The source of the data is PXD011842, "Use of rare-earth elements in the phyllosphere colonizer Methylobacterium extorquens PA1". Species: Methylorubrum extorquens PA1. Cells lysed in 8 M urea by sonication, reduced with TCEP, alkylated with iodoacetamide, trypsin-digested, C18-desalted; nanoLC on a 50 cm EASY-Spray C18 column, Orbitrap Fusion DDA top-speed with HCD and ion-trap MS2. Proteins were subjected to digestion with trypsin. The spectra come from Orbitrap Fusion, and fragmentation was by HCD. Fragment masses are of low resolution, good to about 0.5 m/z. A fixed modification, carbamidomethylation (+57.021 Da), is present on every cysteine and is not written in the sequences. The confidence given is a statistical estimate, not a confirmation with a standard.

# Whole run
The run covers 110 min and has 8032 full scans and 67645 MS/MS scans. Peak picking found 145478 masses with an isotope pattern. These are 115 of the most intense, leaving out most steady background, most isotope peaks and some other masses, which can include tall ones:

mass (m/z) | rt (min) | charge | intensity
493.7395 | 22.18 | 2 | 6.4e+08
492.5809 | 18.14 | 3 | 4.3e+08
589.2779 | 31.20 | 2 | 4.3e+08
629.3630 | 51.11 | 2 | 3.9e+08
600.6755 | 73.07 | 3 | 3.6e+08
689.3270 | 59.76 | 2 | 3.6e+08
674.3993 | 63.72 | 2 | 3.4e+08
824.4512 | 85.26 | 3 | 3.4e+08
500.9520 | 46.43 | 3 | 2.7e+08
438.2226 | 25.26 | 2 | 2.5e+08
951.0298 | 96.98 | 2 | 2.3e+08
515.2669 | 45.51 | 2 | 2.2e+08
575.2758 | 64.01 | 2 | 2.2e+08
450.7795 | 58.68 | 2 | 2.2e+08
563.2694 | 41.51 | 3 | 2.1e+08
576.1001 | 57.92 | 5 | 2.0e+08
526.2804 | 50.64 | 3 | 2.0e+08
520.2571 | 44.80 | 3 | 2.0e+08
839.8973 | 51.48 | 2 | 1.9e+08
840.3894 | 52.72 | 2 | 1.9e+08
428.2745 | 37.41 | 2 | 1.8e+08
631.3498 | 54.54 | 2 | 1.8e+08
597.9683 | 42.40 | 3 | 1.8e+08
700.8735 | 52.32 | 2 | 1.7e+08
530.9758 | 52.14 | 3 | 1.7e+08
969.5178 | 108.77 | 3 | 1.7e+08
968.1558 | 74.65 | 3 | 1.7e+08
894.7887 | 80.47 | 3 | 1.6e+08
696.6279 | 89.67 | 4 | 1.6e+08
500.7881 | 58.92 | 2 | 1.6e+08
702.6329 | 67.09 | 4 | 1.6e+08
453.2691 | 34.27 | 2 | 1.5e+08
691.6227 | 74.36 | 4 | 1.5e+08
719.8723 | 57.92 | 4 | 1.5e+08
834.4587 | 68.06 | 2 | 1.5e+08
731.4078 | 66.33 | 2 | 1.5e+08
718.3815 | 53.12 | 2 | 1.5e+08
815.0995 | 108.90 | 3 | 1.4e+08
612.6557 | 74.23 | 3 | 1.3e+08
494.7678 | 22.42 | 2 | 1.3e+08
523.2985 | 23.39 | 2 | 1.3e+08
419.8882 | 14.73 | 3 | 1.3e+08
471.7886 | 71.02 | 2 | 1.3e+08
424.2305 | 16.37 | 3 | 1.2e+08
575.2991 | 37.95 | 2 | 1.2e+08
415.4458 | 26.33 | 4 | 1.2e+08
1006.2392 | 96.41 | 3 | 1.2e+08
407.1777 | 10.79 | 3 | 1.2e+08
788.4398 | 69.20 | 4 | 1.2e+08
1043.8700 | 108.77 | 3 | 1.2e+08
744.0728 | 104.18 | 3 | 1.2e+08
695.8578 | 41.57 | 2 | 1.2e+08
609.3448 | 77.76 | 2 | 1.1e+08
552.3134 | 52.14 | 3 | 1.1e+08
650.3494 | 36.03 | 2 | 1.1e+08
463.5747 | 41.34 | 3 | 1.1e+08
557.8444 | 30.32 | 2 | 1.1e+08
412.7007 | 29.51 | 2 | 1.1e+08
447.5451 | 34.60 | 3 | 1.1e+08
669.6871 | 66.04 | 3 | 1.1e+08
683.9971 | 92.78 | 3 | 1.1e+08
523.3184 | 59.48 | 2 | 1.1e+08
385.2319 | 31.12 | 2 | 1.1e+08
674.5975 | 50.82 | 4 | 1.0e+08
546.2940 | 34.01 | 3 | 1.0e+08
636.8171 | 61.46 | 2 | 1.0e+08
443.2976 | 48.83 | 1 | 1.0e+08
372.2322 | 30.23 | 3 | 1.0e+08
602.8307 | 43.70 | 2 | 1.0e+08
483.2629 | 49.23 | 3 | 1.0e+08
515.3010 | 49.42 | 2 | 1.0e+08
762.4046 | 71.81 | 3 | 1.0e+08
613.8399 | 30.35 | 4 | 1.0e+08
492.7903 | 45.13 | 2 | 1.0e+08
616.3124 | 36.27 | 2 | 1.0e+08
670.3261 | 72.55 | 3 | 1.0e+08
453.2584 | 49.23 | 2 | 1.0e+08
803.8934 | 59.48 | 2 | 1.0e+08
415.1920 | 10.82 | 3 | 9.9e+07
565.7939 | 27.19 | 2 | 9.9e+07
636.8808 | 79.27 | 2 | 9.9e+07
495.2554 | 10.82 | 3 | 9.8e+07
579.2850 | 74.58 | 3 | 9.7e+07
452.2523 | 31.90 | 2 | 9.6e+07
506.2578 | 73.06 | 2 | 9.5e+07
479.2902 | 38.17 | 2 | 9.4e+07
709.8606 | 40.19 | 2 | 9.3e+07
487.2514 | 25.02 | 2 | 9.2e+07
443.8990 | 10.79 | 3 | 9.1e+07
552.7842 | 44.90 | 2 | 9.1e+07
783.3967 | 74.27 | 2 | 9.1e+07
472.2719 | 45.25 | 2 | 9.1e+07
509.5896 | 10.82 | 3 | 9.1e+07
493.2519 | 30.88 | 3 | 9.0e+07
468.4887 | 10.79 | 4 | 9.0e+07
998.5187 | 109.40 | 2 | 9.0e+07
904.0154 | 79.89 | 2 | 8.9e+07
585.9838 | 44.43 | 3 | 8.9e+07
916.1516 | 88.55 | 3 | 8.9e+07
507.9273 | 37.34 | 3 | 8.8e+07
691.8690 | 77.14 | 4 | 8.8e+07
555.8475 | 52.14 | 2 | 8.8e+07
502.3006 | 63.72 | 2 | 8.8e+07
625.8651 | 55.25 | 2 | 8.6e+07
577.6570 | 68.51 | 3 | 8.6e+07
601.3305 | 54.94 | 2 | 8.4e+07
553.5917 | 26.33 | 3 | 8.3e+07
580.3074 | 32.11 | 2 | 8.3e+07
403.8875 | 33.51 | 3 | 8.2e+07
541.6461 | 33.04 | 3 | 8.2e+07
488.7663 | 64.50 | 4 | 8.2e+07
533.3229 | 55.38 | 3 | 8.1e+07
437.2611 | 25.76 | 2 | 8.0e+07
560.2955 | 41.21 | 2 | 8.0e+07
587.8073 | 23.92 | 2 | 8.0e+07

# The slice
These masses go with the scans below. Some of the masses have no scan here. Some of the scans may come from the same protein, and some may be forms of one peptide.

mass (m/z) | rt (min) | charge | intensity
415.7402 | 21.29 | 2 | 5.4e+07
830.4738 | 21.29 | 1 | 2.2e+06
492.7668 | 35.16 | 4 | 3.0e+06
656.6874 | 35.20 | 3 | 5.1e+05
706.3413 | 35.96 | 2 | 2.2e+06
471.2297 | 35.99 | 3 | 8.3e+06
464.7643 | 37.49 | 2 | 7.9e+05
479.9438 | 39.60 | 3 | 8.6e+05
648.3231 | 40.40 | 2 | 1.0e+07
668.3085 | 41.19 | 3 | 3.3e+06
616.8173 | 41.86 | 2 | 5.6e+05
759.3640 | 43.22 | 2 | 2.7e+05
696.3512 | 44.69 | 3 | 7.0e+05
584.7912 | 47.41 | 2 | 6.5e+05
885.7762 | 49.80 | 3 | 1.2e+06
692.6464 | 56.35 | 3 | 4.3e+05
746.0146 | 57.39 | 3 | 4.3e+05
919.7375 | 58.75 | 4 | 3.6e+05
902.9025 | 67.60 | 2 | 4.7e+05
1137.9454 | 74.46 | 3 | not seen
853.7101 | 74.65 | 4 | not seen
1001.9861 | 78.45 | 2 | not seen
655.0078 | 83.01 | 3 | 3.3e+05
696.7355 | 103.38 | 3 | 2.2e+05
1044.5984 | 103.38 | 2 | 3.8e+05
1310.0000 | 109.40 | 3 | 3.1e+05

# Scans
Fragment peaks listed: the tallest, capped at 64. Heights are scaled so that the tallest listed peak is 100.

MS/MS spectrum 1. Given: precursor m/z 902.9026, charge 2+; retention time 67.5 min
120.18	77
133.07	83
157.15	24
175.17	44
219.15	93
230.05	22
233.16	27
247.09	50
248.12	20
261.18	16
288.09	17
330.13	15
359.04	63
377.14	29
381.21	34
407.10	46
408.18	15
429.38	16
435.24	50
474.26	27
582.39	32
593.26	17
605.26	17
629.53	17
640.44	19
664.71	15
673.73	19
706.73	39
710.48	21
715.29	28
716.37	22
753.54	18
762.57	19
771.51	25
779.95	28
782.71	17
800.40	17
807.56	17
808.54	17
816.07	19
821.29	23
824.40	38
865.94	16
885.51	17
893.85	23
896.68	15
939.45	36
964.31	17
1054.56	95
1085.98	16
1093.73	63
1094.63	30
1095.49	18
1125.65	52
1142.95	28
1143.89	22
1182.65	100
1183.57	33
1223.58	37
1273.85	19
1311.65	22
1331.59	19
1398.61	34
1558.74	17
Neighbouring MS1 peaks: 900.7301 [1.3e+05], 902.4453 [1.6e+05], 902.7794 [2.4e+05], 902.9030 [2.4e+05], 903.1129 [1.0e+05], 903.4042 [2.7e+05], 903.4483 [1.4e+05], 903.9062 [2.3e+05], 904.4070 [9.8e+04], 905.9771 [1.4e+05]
Annotated peaks: 175.17 y(1) | 288.09 y(2) | 435.24 y(3) | 582.39 y(4) | 710.48 y(5) | 824.40 y(6) | 939.45 y(7) | 1054.56 y(8) | 1125.65 y(9) | 1182.65 y(10) | 1311.65 y(11) | 1398.61 y(12) | 1558.74 y(13) | 779.95 y(13)(2+) | 247.09 b(2) | 407.10 b(3) | 1223.58 b(11) | 157.15 y(1)-H2O | 605.26 b(5)-H2O | 219.15 a(2) | 893.85 prec-H2O(2+) | 408.18 b(3) iso1 | 1183.57 y(10) iso1
What it could be:
1. FVCSEGADDNQFFLR | 99%
From: TonB-dependent receptor (BK022_10100, A0A1S1P1B2, Methylorubrum extorquens)

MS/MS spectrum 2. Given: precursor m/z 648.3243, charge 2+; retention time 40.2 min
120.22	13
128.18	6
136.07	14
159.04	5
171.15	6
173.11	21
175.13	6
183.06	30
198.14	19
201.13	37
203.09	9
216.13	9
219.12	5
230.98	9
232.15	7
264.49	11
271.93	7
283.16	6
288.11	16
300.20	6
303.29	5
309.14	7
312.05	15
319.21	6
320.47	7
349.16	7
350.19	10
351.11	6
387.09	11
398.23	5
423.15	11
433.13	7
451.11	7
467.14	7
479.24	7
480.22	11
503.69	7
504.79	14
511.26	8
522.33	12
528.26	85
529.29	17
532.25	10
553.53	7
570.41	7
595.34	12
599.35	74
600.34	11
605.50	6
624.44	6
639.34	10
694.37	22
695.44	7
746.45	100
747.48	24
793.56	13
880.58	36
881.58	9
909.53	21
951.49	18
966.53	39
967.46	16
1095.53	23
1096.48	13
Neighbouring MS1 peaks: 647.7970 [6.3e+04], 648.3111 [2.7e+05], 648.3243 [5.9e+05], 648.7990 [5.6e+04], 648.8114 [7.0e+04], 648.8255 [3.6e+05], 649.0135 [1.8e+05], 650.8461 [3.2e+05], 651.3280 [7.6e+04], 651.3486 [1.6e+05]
Annotated peaks: 175.13 y(1) | 232.15 y(2) | 303.29 y(3) | 528.26 y(5) | 599.35 y(6) | 300.20 y(6)(2+) | 746.45 y(7) | 909.53 y(8) | 966.53 y(9) | 1095.53 y(10) | 201.13 b(2) | 387.09 b(4) | 511.26 y(5)-NH3 | 183.06 b(2)-H2O | 312.05 b(3)-H2O | 532.25 b(5)-H2O | 173.11 a(2) | 522.33 a(5) | 639.34 prec-H2O(2+) | 120.22 imm. F | 136.07 imm. Y | 529.29 y(5) iso1 | 600.34 y(6) iso1 | 747.48 y(7) iso1 | 967.46 y(9) iso1 | 1096.48 y(10) iso1
What it could be:
1. VTEGYFAPQAGR | 99%
From: CYTH domain-containing protein (Mchl_0832, B7L0M7, Methylorubrum extorquens)

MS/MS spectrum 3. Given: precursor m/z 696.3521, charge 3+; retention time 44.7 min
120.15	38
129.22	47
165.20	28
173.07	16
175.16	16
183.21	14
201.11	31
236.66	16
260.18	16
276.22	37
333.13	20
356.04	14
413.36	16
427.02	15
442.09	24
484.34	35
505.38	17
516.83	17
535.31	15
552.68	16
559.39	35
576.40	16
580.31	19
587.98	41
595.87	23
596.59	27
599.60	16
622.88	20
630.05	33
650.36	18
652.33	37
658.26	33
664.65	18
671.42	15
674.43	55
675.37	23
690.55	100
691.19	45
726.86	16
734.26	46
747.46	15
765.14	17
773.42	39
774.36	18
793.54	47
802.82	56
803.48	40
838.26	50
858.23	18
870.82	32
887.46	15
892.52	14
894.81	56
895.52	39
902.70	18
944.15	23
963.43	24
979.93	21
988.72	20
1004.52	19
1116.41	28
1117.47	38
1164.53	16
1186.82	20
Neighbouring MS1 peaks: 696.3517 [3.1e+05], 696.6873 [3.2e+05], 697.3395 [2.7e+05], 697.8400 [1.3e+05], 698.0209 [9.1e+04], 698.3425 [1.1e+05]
Annotated peaks: 175.16 y(1) | 559.39 y(5) | 674.43 y(6) | 773.42 y(7) | 580.31 y(10)(2+) | 652.33 y(12)(2+) | 734.26 y(13)(2+) | 802.82 y(14)(2+) | 838.26 y(15)(2+) | 894.81 y(16)(2+) | 944.15 y(17)(2+) | 630.05 y(17)(3+) | 979.93 y(18)(2+) | 201.11 b(2) | 413.36 b(4) | 484.34 b(5) | 658.26 b(12)(2+) | 765.14 b(14)(2+) | 892.52 b(17)(2+) | 183.21 b(2)-H2O | 173.07 a(2) | 690.55 prec-H2O(3+) | 675.37 y(6) iso1 | 774.36 y(7) iso1
What it could be:
1. EAVLAHYGSEEKVDAALER | 99%
From: DNA ligase (ligA, A9VWA4, Methylorubrum extorquens)

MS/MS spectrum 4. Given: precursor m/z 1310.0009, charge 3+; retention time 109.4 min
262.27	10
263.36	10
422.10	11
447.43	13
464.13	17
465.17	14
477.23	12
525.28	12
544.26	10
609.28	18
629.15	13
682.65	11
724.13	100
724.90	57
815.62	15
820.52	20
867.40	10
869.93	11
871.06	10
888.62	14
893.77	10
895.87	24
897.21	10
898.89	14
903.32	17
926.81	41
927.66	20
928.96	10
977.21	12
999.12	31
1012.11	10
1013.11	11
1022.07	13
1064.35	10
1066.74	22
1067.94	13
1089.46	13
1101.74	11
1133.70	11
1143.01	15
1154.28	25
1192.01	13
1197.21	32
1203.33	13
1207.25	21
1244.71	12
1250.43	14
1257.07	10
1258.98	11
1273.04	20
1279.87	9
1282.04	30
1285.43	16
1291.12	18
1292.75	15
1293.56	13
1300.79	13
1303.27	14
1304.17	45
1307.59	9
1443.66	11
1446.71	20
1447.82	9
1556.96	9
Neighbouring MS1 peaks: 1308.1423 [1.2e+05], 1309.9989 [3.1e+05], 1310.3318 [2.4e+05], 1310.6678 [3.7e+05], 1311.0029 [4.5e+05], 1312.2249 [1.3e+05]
Annotated peaks: 262.27 y(2) | 464.13 y(4) | 820.52 y(8) | 1446.71 y(13) | 724.13 y(13)(2+) | 1192.01 y(23)(2+) | 888.62 b(8) | 1300.79 b(12) | 1089.46 b(21)(2+) | 1304.17 prec-H2O(3+) | 1447.82 y(13) iso1
What it could be:
1. YVRPSGLDIVSLVFSDASAAQGFTPPVWFGAEVTTDK | 90%
From: CYTH domain-containing protein (Mchl_0832, B7L0M7, Methylorubrum extorquens)

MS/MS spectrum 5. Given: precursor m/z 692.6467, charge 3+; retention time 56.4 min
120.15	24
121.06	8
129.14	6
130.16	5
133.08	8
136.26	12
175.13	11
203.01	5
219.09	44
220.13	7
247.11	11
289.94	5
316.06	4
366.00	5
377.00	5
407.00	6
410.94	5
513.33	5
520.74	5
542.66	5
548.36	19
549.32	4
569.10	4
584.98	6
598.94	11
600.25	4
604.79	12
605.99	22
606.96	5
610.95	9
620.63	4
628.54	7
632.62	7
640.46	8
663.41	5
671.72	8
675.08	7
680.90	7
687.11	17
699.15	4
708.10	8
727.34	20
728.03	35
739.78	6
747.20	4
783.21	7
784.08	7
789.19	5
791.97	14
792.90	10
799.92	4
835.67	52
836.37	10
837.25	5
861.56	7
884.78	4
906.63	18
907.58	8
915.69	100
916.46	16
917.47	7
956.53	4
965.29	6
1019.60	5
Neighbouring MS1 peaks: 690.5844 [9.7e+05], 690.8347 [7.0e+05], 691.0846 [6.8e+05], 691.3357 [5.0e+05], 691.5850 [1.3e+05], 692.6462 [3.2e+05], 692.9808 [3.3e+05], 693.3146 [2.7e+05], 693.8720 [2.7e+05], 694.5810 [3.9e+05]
Against scan 1, the neutral mass is about 271.13 Da heavier. The peaks in common include that scan's b(2) and y(1). Shifted by that mass, divided by the ion's charge: that scan's y(13)(2+) to 915.69 (y(15)(2+) here).
Annotated peaks: 175.13 y(1) | 605.99 y(9)(2+) | 663.41 y(10)(2+) | 727.34 y(12)(2+) | 791.97 y(13)(2+) | 835.67 y(14)(2+) | 915.69 y(15)(2+) | 610.95 y(15)(3+) | 247.11 b(2) | 836.37 y(6)-NH3 | 906.63 y(15)-H2O(2+) | 219.09 a(2) | 548.36 b(10)(2+) or y(8)(2+) | 120.15 imm. F | 837.25 y(6)-NH3 iso1
What it could be:
1. FVCSEGADDNQFFLRDR | 99%
From: TonB-dependent receptor (BK022_10100, A0A1S1P1B2, Methylorubrum extorquens)

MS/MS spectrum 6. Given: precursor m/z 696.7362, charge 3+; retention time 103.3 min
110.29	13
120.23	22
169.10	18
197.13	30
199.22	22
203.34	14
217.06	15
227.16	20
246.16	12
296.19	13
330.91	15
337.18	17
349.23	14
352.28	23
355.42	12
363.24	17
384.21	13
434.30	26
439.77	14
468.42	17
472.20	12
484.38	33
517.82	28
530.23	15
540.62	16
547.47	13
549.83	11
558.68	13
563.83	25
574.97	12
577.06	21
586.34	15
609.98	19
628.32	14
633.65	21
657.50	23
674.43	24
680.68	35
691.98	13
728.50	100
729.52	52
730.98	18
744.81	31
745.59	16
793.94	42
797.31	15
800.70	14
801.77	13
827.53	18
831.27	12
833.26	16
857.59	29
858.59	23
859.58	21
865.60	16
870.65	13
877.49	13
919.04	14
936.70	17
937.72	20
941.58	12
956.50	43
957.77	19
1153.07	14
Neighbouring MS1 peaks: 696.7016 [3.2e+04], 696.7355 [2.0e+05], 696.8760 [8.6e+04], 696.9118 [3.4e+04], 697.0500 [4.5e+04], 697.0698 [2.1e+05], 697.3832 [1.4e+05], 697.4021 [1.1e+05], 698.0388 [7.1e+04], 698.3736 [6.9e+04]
Annotated peaks: 484.38 y(4) | 728.50 y(6) | 857.59 y(7) | 956.50 y(8) | 577.06 y(10)(2+) | 744.81 y(14)(2+) | 227.16 b(2) | 865.60 b(8) | 936.70 b(9) | 680.68 b(13)(2+) | 957.77 b(18)(2+) | 199.22 a(2) | 793.94 y(15)(2+) or b(15)-H2O(2+) | 120.23 imm. F
What it could be:
1. ILFEPPPAAPVVEPFPLVR | 99%
From: TonB-dependent receptor (BK022_10100, A0A1S1P1B2, Methylorubrum extorquens)

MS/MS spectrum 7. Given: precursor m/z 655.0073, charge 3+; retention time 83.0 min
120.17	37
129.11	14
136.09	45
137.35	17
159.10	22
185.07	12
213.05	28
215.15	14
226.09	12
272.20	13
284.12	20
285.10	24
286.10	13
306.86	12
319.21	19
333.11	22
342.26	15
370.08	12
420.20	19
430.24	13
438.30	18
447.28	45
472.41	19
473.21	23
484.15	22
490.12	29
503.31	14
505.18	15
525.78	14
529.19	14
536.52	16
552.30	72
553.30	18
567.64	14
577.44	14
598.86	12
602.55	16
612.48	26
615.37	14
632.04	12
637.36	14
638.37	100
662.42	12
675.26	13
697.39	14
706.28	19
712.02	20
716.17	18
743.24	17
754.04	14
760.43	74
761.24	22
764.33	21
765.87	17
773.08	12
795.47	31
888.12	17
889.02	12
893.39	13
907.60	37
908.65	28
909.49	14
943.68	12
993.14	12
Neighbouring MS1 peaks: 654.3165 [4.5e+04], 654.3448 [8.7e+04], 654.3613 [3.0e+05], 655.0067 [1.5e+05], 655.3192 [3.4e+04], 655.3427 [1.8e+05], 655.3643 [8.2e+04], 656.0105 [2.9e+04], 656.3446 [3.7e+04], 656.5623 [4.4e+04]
Annotated peaks: 333.11 y(2) | 420.20 y(3) | 760.43 y(7) | 907.60 y(8) | 706.28 y(12)(2+) | 552.30 b(5) | 764.33 b(7) | 893.39 b(8) | 447.28 b(8)(2+) | 529.19 b(9)(2+) | 602.55 b(10)(2+) | 716.17 b(13)(2+) | 129.11 y(1)-H2O | 438.30 b(8)-H2O(2+) | 120.17 imm. F | 136.09 imm. Y | 159.10 imm. W | 553.30 b(5) iso1 | 761.24 y(7) iso1 | 908.65 y(8) iso1
What it could be:
1. GRIPQPDEYFGGILSWK | 99%
From: TonB-dependent receptor (BK022_10100, A0A1S1P1B2, Methylorubrum extorquens)

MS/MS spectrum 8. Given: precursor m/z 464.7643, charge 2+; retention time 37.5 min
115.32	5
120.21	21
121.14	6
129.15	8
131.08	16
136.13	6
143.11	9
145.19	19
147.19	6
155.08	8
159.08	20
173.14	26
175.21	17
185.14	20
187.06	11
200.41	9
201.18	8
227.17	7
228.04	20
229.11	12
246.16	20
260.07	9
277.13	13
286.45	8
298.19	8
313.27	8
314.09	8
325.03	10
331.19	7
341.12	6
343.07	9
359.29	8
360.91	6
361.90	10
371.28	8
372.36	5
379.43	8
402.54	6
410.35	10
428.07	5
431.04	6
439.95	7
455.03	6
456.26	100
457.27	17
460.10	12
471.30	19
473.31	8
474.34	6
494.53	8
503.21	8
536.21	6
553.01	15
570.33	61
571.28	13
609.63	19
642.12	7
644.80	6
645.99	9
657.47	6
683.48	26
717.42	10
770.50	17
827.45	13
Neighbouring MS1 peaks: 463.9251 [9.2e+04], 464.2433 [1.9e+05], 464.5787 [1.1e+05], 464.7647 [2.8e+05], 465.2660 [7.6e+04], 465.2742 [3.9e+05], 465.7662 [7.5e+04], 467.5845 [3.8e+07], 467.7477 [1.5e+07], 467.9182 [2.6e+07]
Annotated peaks: 175.21 y(1) | 570.33 y(5) | 683.48 y(6) | 770.50 y(7) | 827.45 y(8) | 159.08 b(2) | 473.31 b(5) | 228.04 b(3)-H2O | 131.08 a(2) | 331.19 a(4) | 246.16 b(3) or y(2) | 571.28 y(5) iso1
What it could be:
1. TGSLNPLAR | 99%
From: DNA ligase (ligA, A9VWA4, Methylorubrum extorquens)

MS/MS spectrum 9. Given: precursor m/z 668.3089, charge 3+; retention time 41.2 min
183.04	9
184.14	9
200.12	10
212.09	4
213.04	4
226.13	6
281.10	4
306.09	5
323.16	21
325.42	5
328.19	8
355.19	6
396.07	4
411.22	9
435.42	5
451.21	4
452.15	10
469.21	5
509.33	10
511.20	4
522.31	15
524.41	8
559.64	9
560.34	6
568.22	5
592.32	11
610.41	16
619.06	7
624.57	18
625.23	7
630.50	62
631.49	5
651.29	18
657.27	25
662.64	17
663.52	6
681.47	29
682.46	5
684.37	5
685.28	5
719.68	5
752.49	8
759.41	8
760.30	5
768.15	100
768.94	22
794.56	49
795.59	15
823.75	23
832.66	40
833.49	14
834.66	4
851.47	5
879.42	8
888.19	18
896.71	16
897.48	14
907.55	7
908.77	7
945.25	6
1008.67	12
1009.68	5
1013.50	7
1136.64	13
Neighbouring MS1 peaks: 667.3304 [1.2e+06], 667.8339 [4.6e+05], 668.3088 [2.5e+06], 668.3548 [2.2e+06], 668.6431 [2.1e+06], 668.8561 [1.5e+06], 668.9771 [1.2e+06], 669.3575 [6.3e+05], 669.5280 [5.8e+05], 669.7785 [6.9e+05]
Annotated peaks: 522.31 y(4) | 651.29 y(5) | 752.49 y(6) | 851.47 y(7) | 719.68 y(12)(2+) | 768.15 y(13)(2+) | 832.66 y(14)(2+) | 896.71 y(15)(2+) | 945.25 y(16)(2+) | 630.50 y(16)(3+) | 212.09 b(2) | 469.21 b(4) | 323.16 b(3)-NH3 | 452.15 b(4)-NH3 | 184.14 a(2) | 662.64 prec-H2O(3+)
What it could be:
1. NPQEPGRDEEVTEAFER | 99%
From: CYTH domain-containing protein (Mchl_0832, B7L0M7, Methylorubrum extorquens)

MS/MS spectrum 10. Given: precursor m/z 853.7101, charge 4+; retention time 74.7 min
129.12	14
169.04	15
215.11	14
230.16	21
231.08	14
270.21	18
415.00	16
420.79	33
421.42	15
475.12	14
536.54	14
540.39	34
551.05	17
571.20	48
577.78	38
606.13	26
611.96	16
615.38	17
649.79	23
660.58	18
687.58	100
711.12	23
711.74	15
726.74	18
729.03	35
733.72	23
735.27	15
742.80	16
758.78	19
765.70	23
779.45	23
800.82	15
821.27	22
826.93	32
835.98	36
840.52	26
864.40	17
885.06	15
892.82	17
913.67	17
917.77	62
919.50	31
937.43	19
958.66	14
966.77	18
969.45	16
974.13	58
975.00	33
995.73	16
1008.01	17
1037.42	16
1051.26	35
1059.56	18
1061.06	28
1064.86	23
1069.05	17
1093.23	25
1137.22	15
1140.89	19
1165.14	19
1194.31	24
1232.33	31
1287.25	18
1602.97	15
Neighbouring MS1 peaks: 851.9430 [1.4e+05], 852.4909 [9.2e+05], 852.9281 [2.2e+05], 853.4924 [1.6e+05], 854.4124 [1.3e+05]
Annotated peaks: 571.20 y(5) | 840.52 y(8) | 420.79 y(8)(2+) | 969.45 y(9) | 733.72 y(15)(2+) | 735.27 b(7) | 864.40 b(8) | 726.74 b(14)(2+) | 917.77 b(18)(2+) | 974.13 b(19)(2+) | 649.79 b(19)(3+) | 687.58 b(20)(3+) | 711.12 b(21)(3+) | 1137.22 b(23)(2+) | 758.78 b(23)(3+) | 129.12 y(1)-H2O | 230.16 y(2)-H2O | 606.13 y(12)(2+) or b(18)-H2O(3+)
What it could be:
1. DTPARPPEPPKPAPVPDALLAAAVAEPATPPETK | 90%
From: CYTH domain-containing protein (Mchl_0832, B7L0M7, Methylorubrum extorquens)

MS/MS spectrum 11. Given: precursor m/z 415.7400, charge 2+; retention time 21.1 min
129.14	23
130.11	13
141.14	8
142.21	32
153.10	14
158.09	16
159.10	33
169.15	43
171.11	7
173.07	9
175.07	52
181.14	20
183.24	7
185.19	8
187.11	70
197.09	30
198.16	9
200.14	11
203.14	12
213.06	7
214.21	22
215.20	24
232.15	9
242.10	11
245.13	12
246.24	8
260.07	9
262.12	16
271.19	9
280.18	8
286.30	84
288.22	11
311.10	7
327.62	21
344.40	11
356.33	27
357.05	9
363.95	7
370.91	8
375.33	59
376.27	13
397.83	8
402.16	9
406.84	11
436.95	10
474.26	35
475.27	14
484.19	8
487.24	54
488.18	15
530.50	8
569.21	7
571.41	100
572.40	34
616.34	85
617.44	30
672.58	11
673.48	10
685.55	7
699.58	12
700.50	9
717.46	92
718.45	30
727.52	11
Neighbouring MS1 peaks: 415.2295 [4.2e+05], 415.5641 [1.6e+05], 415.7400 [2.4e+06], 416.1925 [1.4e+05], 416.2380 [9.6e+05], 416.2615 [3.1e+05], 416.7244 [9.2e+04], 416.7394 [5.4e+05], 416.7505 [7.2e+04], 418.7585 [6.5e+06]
Annotated peaks: 175.07 y(1) | 262.12 y(2) | 375.33 y(3) | 474.26 y(4) | 571.41 y(5) | 286.30 y(5)(2+) | 159.10 b(2) | 260.07 b(3) | 569.21 b(6) | 158.09 y(1)-NH3 | 245.13 y(2)-NH3 | 141.14 b(2)-H2O | 242.10 b(3)-H2O | 232.15 a(3) | 406.84 prec-H2O(2+) | 376.27 y(3) iso1 | 475.27 y(4) iso1 | 572.40 y(5) iso1
What it could be:
1. TGTPVISR | 99%
From: Signal recognition particle receptor FtsY (ftsY, A0AAX3W9C2, Methylorubrum extorquens)

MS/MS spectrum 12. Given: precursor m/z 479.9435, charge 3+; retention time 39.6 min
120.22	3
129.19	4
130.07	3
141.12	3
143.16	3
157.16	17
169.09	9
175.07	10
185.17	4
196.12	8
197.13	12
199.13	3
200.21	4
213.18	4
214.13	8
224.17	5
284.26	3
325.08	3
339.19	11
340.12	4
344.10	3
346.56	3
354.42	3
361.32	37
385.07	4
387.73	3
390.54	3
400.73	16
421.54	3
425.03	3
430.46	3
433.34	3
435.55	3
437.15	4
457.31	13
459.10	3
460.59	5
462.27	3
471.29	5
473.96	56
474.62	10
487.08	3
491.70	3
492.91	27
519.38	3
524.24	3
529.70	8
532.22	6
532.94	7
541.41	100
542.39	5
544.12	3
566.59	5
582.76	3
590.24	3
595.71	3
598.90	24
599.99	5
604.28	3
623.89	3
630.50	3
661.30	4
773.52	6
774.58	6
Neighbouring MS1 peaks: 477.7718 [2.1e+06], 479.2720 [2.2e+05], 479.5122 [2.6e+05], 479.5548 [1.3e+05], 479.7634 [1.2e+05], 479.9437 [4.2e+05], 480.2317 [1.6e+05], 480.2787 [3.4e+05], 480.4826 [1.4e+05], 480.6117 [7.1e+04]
Annotated peaks: 175.07 y(1) | 400.73 y(7)(2+) | 457.31 y(8)(2+) | 492.91 y(9)(2+) | 598.90 y(11)(2+) | 157.16 y(1)-H2O | 339.19 b(3)-H2O | 214.13 a(2) | 361.32 b(7)-H2O(2+) or y(10)(3+) | 541.41 y(4) or y(10)(2+) | 473.96 prec-H2O(3+)
What it could be:
1. QLDPAITASRPLR | 99%
From: DNA ligase (ligA, A9VWA4, Methylorubrum extorquens)

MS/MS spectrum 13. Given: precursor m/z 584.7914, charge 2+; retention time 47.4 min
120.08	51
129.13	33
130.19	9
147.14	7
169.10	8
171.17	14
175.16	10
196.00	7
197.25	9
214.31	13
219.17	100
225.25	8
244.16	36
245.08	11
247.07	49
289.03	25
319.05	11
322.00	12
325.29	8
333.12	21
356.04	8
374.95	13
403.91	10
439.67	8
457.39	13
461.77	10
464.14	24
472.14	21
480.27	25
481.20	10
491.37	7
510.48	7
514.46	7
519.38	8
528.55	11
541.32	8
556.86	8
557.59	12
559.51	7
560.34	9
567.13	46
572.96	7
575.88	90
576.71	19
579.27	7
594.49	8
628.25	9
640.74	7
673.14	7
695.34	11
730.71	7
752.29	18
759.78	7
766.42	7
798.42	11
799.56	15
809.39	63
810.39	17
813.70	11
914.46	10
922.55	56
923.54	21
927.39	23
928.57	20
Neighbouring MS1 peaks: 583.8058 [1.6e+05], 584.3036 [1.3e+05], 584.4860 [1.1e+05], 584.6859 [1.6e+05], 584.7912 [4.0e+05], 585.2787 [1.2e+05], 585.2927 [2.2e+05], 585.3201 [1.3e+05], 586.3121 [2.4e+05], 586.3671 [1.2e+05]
Annotated peaks: 175.16 y(1) | 289.03 y(3) | 403.91 y(4) | 567.13 y(5) | 695.34 y(6) | 752.29 y(7) | 809.39 y(8) | 922.55 y(9) | 461.77 y(9)(2+) | 247.07 b(2) | 219.17 a(2) | 575.88 prec-H2O(2+) | 810.39 y(8) iso1 | 923.54 y(9) iso1
What it could be:
1. FVLGGQYDGGR | 99%
From: TonB-dependent receptor (BK022_10100, A0A1S1P1B2, Methylorubrum extorquens)

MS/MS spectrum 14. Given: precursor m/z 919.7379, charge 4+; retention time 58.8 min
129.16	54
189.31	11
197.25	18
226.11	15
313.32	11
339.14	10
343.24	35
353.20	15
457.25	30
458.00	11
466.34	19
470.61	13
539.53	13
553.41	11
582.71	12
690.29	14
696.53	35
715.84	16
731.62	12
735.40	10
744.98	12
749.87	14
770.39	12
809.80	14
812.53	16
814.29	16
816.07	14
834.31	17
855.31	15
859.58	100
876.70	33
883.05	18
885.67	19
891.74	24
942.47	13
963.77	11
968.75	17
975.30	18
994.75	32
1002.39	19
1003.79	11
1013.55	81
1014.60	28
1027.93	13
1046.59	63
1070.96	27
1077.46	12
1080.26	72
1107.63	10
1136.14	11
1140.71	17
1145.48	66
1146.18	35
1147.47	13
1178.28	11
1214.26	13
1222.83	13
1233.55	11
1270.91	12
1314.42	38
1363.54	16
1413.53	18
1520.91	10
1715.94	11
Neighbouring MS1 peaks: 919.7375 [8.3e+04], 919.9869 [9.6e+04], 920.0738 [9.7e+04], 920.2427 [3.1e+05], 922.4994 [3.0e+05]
Annotated peaks: 457.25 y(8)(2+) | 770.39 y(15)(2+) | 1002.39 y(19)(2+) | 1070.96 y(20)(2+) | 1363.54 y(26)(2+) | 942.47 y(27)(3+) | 975.30 y(28)(3+) | 1013.55 y(30)(3+) | 1046.59 y(31)(3+) | 1080.26 y(32)(3+) | 1145.48 y(34)(3+) | 339.14 b(3) | 539.53 b(5) | 859.58 b(26)(3+) | 343.24 y(3)-H2O | 735.40 b(8)-NH3 | 1222.83 a(13)
What it could be:
1. LKPVTVGGVVVSNATLHNEGYVQGVGADGEPIREGR via the M+1 peak | 45%
2. LKPVTVGGVVVSNATLHN(deam)EGYVQGVGADGEPIREGR | 35%
From: DNA ligase (ligA, A9VWA4, Methylorubrum extorquens)

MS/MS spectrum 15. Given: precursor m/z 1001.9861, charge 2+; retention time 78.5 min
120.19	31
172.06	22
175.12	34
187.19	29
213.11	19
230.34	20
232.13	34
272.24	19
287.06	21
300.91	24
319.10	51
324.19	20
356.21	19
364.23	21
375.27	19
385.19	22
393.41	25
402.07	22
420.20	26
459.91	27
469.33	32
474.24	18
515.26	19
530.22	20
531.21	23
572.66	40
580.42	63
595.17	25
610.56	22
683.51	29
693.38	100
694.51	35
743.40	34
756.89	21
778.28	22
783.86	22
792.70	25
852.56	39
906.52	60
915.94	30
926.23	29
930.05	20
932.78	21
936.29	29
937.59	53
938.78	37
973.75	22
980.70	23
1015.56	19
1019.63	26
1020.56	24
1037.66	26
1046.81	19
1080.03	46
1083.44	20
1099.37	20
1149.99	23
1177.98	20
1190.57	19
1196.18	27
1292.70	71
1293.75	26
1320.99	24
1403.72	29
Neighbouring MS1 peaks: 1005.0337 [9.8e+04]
Annotated peaks: 175.12 y(1) | 232.13 y(2) | 580.42 y(6) | 693.38 y(7) | 906.52 y(9) | 1019.63 y(10) | 1292.70 y(13) | 792.70 y(15)(2+) | 172.06 b(2) | 319.10 b(3) | 420.20 b(4) | 1403.72 y(14)-NH3 | 120.19 imm. F | 694.51 y(7) iso1 | 1293.75 y(13) iso1
What it could be:
1. NGFTYQGSEINVLGGSFGR | 99%
From: TonB-dependent receptor (BK022_10100, A0A1S1P1B2, Methylorubrum extorquens)

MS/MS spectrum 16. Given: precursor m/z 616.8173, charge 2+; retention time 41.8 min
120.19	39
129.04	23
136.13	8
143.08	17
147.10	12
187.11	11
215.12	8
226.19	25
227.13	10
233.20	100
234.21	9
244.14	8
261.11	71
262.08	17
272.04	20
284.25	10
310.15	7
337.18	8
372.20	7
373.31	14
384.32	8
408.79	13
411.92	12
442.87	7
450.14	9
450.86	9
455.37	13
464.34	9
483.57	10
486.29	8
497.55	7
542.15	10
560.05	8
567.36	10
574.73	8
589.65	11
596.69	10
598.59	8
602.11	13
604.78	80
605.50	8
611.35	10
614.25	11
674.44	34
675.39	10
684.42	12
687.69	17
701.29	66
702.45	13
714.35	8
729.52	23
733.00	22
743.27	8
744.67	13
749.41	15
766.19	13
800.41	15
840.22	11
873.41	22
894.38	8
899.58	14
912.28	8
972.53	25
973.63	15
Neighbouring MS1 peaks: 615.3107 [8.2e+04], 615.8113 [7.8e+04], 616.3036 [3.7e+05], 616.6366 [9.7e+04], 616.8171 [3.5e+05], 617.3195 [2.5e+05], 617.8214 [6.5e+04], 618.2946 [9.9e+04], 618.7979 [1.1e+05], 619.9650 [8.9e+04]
Annotated peaks: 147.10 y(1) | 701.29 y(6) | 408.79 y(7)(2+) | 873.41 y(8) | 129.04 y(1)-H2O | 372.20 y(3)-NH3 | 611.35 b(6)-H2O | 233.20 a(2) | 261.11 y(2) or b(2) | 972.53 b(9) or y(9) | 702.45 y(6) iso1
What it could be:
1. FLVGDPTNQNK | 99%
From: TonB-dependent receptor (BK022_10100, A0A1S1P1B2, Methylorubrum extorquens)

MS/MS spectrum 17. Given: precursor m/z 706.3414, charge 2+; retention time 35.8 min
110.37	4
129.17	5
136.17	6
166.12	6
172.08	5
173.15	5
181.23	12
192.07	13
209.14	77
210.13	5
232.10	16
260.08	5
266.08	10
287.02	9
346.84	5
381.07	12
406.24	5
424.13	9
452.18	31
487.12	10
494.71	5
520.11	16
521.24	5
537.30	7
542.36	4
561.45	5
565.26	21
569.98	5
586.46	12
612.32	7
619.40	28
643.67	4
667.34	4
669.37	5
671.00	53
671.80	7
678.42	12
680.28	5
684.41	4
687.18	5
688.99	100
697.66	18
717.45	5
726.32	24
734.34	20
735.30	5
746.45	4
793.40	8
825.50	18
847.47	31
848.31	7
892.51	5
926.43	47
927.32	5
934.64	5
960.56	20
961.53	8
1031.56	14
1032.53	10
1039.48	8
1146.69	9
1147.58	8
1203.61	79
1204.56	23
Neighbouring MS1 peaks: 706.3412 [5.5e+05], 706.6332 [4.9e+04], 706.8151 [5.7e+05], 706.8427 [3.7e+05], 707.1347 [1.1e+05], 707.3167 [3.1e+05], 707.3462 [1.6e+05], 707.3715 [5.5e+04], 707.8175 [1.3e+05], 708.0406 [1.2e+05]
Annotated peaks: 232.10 y(2) | 520.11 y(4) | 619.40 y(5) | 734.34 y(6) | 847.47 y(7) | 960.56 y(8) | 1031.56 y(9) | 1146.69 y(10) | 1203.61 y(11) | 671.00 y(12)(2+) | 209.14 b(2) | 266.08 b(3) | 381.07 b(4) | 452.18 b(5) | 565.26 b(6) | 678.42 b(7) | 793.40 b(8) | 892.51 b(9) | 192.07 b(2)-NH3 | 181.23 a(2) | 537.30 a(6) | 424.13 a(5) or y(7)(2+) | 697.66 prec-H2O(2+) | 521.24 y(4) iso1 | 735.30 y(6) iso1 | 848.31 y(7) iso1 | 961.53 y(8) iso1 | 1032.53 y(9) iso1 | 1147.58 y(10) iso1 | 1204.56 y(11) iso1
What it could be:
1. AHGDALLDVCQGR | 99%
From: CYTH domain-containing protein (Mchl_0832, B7L0M7, Methylorubrum extorquens)

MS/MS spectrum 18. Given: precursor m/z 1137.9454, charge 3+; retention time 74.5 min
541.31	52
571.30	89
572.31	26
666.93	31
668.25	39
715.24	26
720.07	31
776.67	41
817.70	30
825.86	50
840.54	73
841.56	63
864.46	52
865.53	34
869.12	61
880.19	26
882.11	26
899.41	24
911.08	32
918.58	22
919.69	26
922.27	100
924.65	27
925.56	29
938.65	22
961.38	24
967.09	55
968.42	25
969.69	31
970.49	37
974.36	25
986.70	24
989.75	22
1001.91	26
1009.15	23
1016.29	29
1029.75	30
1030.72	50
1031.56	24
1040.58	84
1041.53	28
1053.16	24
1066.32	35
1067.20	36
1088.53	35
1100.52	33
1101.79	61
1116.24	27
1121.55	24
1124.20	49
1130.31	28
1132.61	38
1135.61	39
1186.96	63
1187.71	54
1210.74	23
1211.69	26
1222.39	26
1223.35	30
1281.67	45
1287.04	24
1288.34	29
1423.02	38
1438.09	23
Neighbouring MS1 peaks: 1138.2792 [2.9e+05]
Same neutral mass as scan 10, at another charge and at about the same time. The peaks in common include scan 10's b(8), y(5), y(8) and y(9).
Annotated peaks: 571.30 y(5) | 840.54 y(8) | 969.69 y(9) | 1040.58 y(10) | 1210.74 y(12) | 1281.67 y(13) | 825.86 y(17)(2+) | 1029.75 y(21)(2+) | 925.56 y(28)(3+) | 541.31 b(5) | 864.46 b(8) | 961.38 b(9) | 882.11 b(17)(2+) | 1030.72 b(20)(2+) | 1066.32 b(21)(2+) | 1101.79 b(22)(2+) | 1186.96 b(24)(2+) | 1222.39 b(25)(2+) | 1287.04 b(26)(2+) | 1121.55 y(11)-H2O | 974.36 b(19)(2+) or b(30)-H2O(3+) | 572.31 y(5) iso1 | 865.53 b(8) iso1
What it could be:
1. DTPARPPEPPKPAPVPDALLAAAVAEPATPPETK | 90%
From: CYTH domain-containing protein (Mchl_0832, B7L0M7, Methylorubrum extorquens)

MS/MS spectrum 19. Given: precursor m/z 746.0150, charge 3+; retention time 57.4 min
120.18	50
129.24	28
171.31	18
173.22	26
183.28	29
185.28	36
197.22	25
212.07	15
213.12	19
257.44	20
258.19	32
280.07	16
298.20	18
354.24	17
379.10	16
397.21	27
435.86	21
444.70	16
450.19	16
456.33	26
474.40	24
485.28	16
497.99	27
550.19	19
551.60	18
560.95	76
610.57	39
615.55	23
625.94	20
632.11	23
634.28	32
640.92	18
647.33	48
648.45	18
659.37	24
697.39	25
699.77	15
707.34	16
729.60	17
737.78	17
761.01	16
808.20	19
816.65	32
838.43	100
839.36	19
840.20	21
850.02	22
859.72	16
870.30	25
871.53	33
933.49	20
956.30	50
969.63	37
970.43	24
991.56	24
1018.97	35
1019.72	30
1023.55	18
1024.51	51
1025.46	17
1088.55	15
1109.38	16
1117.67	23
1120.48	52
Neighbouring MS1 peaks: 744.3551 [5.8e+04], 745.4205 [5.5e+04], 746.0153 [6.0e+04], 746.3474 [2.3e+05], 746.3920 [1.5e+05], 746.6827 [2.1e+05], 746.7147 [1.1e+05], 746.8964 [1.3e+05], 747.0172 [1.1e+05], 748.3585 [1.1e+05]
Annotated peaks: 550.19 y(5) | 647.33 y(6) | 1023.55 y(9) | 1120.48 y(10) | 560.95 y(10)(2+) | 634.28 y(11)(2+) | 956.30 y(17)(2+) | 610.57 b(6) | 707.34 b(7) | 354.24 b(7)(2+) | 435.86 b(8)(2+) | 969.63 b(9) | 485.28 b(9)(2+) | 129.24 a(1) | 870.30 b(8) or b(16)-H2O(2+) | 120.18 imm. F | 648.45 y(6) iso1
What it could be:
1. RPADAVPYVFPDTCPACGSR | 99%
From: DNA ligase (ligA, A9VWA4, Methylorubrum extorquens)

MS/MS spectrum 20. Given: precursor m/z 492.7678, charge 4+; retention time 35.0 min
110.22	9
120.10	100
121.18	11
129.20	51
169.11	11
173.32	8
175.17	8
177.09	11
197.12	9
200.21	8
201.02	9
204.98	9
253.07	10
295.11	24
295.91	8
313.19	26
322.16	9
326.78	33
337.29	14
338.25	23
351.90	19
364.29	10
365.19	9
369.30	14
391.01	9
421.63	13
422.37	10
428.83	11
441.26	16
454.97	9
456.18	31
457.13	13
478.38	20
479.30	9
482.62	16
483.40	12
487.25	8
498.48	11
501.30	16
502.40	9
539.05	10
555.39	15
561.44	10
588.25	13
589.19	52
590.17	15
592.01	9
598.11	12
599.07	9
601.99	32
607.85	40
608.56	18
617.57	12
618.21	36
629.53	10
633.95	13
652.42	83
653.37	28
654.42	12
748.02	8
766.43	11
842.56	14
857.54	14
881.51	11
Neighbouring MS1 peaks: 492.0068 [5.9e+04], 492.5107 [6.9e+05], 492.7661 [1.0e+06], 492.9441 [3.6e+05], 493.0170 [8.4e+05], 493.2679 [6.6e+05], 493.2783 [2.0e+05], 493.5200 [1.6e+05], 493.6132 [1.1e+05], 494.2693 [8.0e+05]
Annotated peaks: 175.17 y(1) | 369.30 y(3) | 456.18 y(4) | 555.39 y(5) | 652.42 y(6) | 326.78 y(6)(2+) | 391.01 y(7)(2+) | 607.85 y(17)(3+) | 204.98 b(2) | 748.02 b(14)-H2O(2+) | 177.09 a(2) | 120.10 imm. F | 457.13 y(4) iso1 | 653.37 y(6) iso1
What it could be:
1. FGSNRPPFTPSKPVSPPR | 99%
From: CYTH domain-containing protein (Mchl_0832, B7L0M7, Methylorubrum extorquens)

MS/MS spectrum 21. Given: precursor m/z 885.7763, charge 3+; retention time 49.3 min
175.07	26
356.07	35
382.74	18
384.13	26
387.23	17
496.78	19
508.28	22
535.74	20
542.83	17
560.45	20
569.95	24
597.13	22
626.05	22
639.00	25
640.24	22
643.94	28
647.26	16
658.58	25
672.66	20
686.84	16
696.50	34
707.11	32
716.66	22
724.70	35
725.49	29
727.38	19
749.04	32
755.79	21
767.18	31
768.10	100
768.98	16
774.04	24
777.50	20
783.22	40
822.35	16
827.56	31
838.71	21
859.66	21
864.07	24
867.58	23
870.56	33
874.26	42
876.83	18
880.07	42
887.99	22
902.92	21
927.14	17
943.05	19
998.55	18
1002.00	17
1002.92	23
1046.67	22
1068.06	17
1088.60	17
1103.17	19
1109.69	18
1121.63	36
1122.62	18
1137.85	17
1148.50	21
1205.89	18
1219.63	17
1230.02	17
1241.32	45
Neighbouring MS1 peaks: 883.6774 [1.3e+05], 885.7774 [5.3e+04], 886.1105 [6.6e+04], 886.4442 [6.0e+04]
Annotated peaks: 175.07 y(1) | 768.10 y(13)(2+) | 1002.00 y(17)(2+) | 384.13 b(5) | 767.18 b(8) | 496.78 b(10)(2+) | 1121.63 b(11) | 716.66 b(14)(2+) | 774.04 b(15)(2+) | 838.71 b(16)(2+) | 902.92 b(17)(2+) | 1002.92 b(19)(2+) | 1103.17 b(21)(2+) | 1241.32 b(23)(2+) | 880.07 prec-H2O(3+) | 1122.62 b(11) iso1
What it could be:
1. ALGAAIRNPQEPGRDEEVTEAFER | 99%
From: CYTH domain-containing protein (Mchl_0832, B7L0M7, Methylorubrum extorquens)

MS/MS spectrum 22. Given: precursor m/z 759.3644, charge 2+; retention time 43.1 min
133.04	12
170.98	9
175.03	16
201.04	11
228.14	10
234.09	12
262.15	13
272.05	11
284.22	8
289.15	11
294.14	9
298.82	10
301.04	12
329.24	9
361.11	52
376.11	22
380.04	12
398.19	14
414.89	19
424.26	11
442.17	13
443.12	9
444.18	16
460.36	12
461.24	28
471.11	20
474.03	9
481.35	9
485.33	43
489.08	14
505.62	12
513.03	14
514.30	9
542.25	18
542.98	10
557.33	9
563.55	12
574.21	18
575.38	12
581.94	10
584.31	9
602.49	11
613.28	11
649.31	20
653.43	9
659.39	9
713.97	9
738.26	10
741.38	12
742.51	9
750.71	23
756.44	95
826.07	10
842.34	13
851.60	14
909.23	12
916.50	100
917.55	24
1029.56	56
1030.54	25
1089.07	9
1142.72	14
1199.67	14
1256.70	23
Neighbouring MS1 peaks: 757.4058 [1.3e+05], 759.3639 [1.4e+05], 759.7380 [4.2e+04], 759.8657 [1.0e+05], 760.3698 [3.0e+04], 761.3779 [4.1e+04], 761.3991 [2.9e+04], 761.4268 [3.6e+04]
Annotated peaks: 175.03 y(1) | 460.36 y(4) | 659.39 y(6) | 756.44 y(7) | 916.50 y(8) | 1029.56 y(9) | 1142.72 y(10) | 1199.67 y(11) | 1256.70 y(12) | 262.15 b(2) | 376.11 b(4) | 301.04 b(3)-H2O | 584.31 b(6)-H2O | 133.04 a(1) | 234.09 a(2) | 461.24 a(5) | 917.55 y(8) iso1 | 1030.54 y(9) iso1
What it could be:
1. CTGGLICPAQGVER | 99%
From: DNA ligase (ligA, A9VWA4, Methylorubrum extorquens)

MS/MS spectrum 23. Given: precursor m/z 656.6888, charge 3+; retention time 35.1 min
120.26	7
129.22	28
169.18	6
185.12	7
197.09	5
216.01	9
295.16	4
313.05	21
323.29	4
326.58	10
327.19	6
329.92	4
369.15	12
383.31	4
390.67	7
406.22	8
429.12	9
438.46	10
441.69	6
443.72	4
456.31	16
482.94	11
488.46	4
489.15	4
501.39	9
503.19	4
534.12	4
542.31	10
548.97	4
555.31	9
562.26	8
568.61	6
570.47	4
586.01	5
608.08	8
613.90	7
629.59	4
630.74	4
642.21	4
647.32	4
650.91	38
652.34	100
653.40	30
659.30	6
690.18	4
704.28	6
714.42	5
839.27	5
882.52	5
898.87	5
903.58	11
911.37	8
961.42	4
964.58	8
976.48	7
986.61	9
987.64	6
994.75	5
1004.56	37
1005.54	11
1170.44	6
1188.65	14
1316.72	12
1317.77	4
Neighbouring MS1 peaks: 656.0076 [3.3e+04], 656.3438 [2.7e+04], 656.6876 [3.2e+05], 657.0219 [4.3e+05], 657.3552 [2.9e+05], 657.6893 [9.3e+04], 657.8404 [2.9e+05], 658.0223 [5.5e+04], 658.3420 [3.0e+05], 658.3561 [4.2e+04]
Same neutral mass as scan 20, at another charge and at about the same time. The peaks in common include that scan's y(3), y(4), y(5) and y(6).
Annotated peaks: 369.15 y(3) | 185.12 y(3)(2+) | 456.31 y(4) | 555.31 y(5) | 652.34 y(6) | 964.58 y(9) | 482.94 y(9)(2+) | 882.52 y(16)(2+) | 406.22 b(4) | 562.26 b(5) | 659.30 b(6) | 903.58 b(8) | 1004.56 b(9) | 1188.65 b(11) | 1316.72 b(12) | 986.61 b(9)-H2O | 542.31 b(10)-H2O(2+) | 650.91 prec-H2O(3+) | 653.40 y(6) iso1 | 987.64 b(9)-H2O iso1 | 1005.54 b(9) iso1 | 1317.77 b(12) iso1
What it could be:
1. FGSNRPPFTPSKPVSPPR | 99%
From: CYTH domain-containing protein (Mchl_0832, B7L0M7, Methylorubrum extorquens)

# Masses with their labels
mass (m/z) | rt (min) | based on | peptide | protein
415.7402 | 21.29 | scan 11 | TGTPVISR | ftsY
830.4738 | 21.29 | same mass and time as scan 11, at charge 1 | TGTPVISR | ftsY
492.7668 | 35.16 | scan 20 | FGSNRPPFTPSKPVSPPR | CYTH domain-containing protein (B7L0M7)
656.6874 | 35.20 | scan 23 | FGSNRPPFTPSKPVSPPR | CYTH domain-containing protein (B7L0M7)
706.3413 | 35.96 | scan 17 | AHGDALLDVCQGR | CYTH domain-containing protein (B7L0M7)
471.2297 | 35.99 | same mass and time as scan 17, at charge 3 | AHGDALLDVCQGR | CYTH domain-containing protein (B7L0M7)
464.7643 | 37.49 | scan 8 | TGSLNPLAR | ligA
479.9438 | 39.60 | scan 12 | QLDPAITASRPLR | ligA
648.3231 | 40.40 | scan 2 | VTEGYFAPQAGR | CYTH domain-containing protein (B7L0M7)
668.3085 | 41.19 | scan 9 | NPQEPGRDEEVTEAFER | CYTH domain-containing protein (B7L0M7)
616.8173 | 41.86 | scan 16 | FLVGDPTNQNK | TonB-dependent receptor (A0A1S1P1B2)
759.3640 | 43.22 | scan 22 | CTGGLICPAQGVER | ligA
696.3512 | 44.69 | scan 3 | EAVLAHYGSEEKVDAALER | ligA
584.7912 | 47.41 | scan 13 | FVLGGQYDGGR | TonB-dependent receptor (A0A1S1P1B2)
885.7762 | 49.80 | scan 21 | ALGAAIRNPQEPGRDEEVTEAFER | CYTH domain-containing protein (B7L0M7)
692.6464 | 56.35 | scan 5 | FVCSEGADDNQFFLRDR | TonB-dependent receptor (A0A1S1P1B2)
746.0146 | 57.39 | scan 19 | RPADAVPYVFPDTCPACGSR | ligA
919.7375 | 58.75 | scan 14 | LKPVTVGGVVVSNATLHNEGYVQGVGADGEPIREGR via the M+1 peak (modification uncertain) | ligA
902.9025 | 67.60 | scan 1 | FVCSEGADDNQFFLR | TonB-dependent receptor (A0A1S1P1B2)
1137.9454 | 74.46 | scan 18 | DTPARPPEPPKPAPVPDALLAAAVAEPATPPETK | CYTH domain-containing protein (B7L0M7)
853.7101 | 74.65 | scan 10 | DTPARPPEPPKPAPVPDALLAAAVAEPATPPETK | CYTH domain-containing protein (B7L0M7)
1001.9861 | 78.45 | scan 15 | NGFTYQGSEINVLGGSFGR | TonB-dependent receptor (A0A1S1P1B2)
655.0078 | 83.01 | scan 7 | GRIPQPDEYFGGILSWK | TonB-dependent receptor (A0A1S1P1B2)
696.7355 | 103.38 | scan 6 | ILFEPPPAAPVVEPFPLVR | TonB-dependent receptor (A0A1S1P1B2)
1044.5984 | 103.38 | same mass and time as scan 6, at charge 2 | ILFEPPPAAPVVEPFPLVR | TonB-dependent receptor (A0A1S1P1B2)
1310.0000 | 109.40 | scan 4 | YVRPSGLDIVSLVFSDASAAQGFTPPVWFGAEVTTDK | CYTH domain-containing protein (B7L0M7)

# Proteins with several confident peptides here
- Scans 1, 5, 6, 7, 13, 15 and 16: 7 peptides of TonB-dependent receptor (BK022_10100, A0A1S1P1B2, Methylorubrum extorquens). These scans cover residues 190-208, 347-363, 427-437, 595-611, 737-747 and 821-839 of its 841 residues.
- Scans 2, 4, 9, 10, 17, 18, 20, 21 and 23: 7 peptides of CYTH domain-containing protein (Mchl_0832, B7L0M7, Methylorubrum extorquens). These scans cover residues 26-37, 70-82, 103-139, 175-226 and 317-340 of its 351 residues.
- Scans 3, 8, 12, 14, 19 and 22: 6 peptides of DNA ligase (ligA, A9VWA4, Methylorubrum extorquens). These scans cover residues 225-237, 349-393, 421-440, 458-471 and 661-679 of its 814 residues.